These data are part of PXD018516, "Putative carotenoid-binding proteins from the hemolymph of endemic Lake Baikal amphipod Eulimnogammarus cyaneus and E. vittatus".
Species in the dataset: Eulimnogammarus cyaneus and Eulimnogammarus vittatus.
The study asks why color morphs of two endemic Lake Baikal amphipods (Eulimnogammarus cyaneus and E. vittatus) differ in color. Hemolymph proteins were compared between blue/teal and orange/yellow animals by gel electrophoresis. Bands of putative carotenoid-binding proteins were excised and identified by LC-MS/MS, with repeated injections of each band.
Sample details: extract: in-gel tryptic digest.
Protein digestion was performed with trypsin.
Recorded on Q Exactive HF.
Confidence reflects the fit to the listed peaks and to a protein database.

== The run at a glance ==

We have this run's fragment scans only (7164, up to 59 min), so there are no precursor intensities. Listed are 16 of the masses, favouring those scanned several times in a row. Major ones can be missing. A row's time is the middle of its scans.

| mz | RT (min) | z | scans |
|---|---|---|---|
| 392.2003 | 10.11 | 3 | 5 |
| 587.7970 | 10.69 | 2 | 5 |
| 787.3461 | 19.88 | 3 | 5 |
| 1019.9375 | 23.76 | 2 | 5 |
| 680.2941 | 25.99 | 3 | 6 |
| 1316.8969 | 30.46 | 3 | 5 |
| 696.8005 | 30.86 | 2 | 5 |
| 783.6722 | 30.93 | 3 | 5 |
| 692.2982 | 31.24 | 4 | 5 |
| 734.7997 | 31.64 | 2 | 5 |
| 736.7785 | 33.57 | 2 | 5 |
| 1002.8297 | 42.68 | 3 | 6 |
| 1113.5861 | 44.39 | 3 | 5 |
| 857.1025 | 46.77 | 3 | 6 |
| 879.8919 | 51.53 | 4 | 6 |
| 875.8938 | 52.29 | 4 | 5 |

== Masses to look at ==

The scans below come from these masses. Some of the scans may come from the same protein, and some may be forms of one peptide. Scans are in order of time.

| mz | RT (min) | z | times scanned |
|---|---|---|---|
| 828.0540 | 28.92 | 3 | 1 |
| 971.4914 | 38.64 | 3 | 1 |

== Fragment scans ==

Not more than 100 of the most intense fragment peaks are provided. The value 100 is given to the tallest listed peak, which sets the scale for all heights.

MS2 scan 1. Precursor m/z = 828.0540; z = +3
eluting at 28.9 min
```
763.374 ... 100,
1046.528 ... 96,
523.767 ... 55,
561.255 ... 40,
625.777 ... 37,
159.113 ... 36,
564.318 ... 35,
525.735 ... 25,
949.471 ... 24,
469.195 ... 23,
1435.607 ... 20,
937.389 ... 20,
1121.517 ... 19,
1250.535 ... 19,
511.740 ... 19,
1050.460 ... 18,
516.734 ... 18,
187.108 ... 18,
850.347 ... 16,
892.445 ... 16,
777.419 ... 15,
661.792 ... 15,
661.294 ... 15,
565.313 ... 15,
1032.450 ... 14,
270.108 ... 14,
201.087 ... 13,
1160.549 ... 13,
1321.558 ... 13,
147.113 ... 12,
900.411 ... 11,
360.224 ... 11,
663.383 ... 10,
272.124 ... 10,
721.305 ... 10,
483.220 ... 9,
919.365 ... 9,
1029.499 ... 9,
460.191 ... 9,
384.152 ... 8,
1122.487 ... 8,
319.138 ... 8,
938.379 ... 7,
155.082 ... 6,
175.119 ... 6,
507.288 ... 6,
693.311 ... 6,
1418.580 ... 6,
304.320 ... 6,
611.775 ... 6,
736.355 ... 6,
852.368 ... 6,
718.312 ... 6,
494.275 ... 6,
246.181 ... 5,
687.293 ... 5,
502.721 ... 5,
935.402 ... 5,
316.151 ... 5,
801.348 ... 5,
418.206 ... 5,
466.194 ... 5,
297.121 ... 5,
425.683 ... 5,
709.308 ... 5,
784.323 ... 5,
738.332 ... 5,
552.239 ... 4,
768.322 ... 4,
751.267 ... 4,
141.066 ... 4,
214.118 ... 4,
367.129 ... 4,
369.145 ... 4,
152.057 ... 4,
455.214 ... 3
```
Candidates, best first:
1. SVEMHHESLAEANPGDNVGFNVK selected as M+1 (prob. 0.99)
Matched peaks: 147.113 = y1; 155.082 = PG internal; 159.113 = a2; 187.108 = b2; 201.087 = AE internal; 214.118 = NV internal; 246.181 = y2; 270.108 = PGD internal; 272.124 = AEA internal; 316.151 = b3; 319.138 = GFN internal; 360.224 = y3; 384.152 = NPGD internal; 418.206 = NVGF internal; 425.683 = b7++; 460.191 = b8-H2O++; 469.195 = b8++; 483.220 = PGDNV internal; 507.288 = y4; 516.734 = b9-H2O++; 523.767 = y10++; 525.735 = b9++; 561.255 = b10++; 564.318 = y5; 625.777 = b11++; 661.294 = b12++; 661.792 = b12++ M+1; 663.383 = y6; 693.311 = a6; 709.308 = b13-H2O++; 718.312 = b13++; 721.305 = b6; 777.419 = y7; 850.347 = b7; 892.445 = y8; 919.365 = b8-H2O; 937.389 = b8; 949.471 = y9; 1029.499 = y10-NH3; 1032.450 = b9-H2O; 1046.528 = y10; 1050.460 = b9; 1121.517 = b10; 1160.549 = y11; 1250.535 = b11; 1418.580 = b13-NH3; 1435.607 = b13

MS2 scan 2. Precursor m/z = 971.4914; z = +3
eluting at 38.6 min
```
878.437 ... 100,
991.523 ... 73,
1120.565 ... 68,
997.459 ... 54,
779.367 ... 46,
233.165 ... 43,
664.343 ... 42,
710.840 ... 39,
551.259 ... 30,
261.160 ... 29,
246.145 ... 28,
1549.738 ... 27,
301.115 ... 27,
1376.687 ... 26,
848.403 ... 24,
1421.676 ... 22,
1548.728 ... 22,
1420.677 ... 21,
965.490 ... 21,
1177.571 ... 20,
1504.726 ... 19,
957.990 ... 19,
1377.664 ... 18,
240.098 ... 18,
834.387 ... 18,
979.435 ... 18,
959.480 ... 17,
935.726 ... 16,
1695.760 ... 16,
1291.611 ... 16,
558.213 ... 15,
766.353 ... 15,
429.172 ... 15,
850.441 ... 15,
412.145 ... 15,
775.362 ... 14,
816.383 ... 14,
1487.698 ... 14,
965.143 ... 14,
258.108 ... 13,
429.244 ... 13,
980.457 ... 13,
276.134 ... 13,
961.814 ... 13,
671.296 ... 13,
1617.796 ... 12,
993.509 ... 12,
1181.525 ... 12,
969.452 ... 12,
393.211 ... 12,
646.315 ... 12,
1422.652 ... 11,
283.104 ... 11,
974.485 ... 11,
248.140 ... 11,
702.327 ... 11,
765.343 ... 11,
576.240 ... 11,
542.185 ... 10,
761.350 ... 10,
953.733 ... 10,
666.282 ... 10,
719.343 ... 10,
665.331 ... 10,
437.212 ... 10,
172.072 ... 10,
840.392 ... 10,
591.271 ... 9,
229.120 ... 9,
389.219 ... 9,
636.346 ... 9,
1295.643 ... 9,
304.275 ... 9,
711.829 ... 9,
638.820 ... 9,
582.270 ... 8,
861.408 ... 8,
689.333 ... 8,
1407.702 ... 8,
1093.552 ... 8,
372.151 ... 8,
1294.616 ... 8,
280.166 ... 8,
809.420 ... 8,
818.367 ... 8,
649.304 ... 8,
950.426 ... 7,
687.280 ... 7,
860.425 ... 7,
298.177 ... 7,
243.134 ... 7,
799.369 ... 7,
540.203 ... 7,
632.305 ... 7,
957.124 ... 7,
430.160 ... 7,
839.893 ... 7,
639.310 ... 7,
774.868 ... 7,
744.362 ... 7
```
Candidates, best first: none found

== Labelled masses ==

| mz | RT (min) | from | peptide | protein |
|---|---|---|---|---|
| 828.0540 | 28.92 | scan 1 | SVEMHHESLAEANPGDNVGFNVK selected as M+1 | EF1-alpha |
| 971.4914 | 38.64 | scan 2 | unknown | - |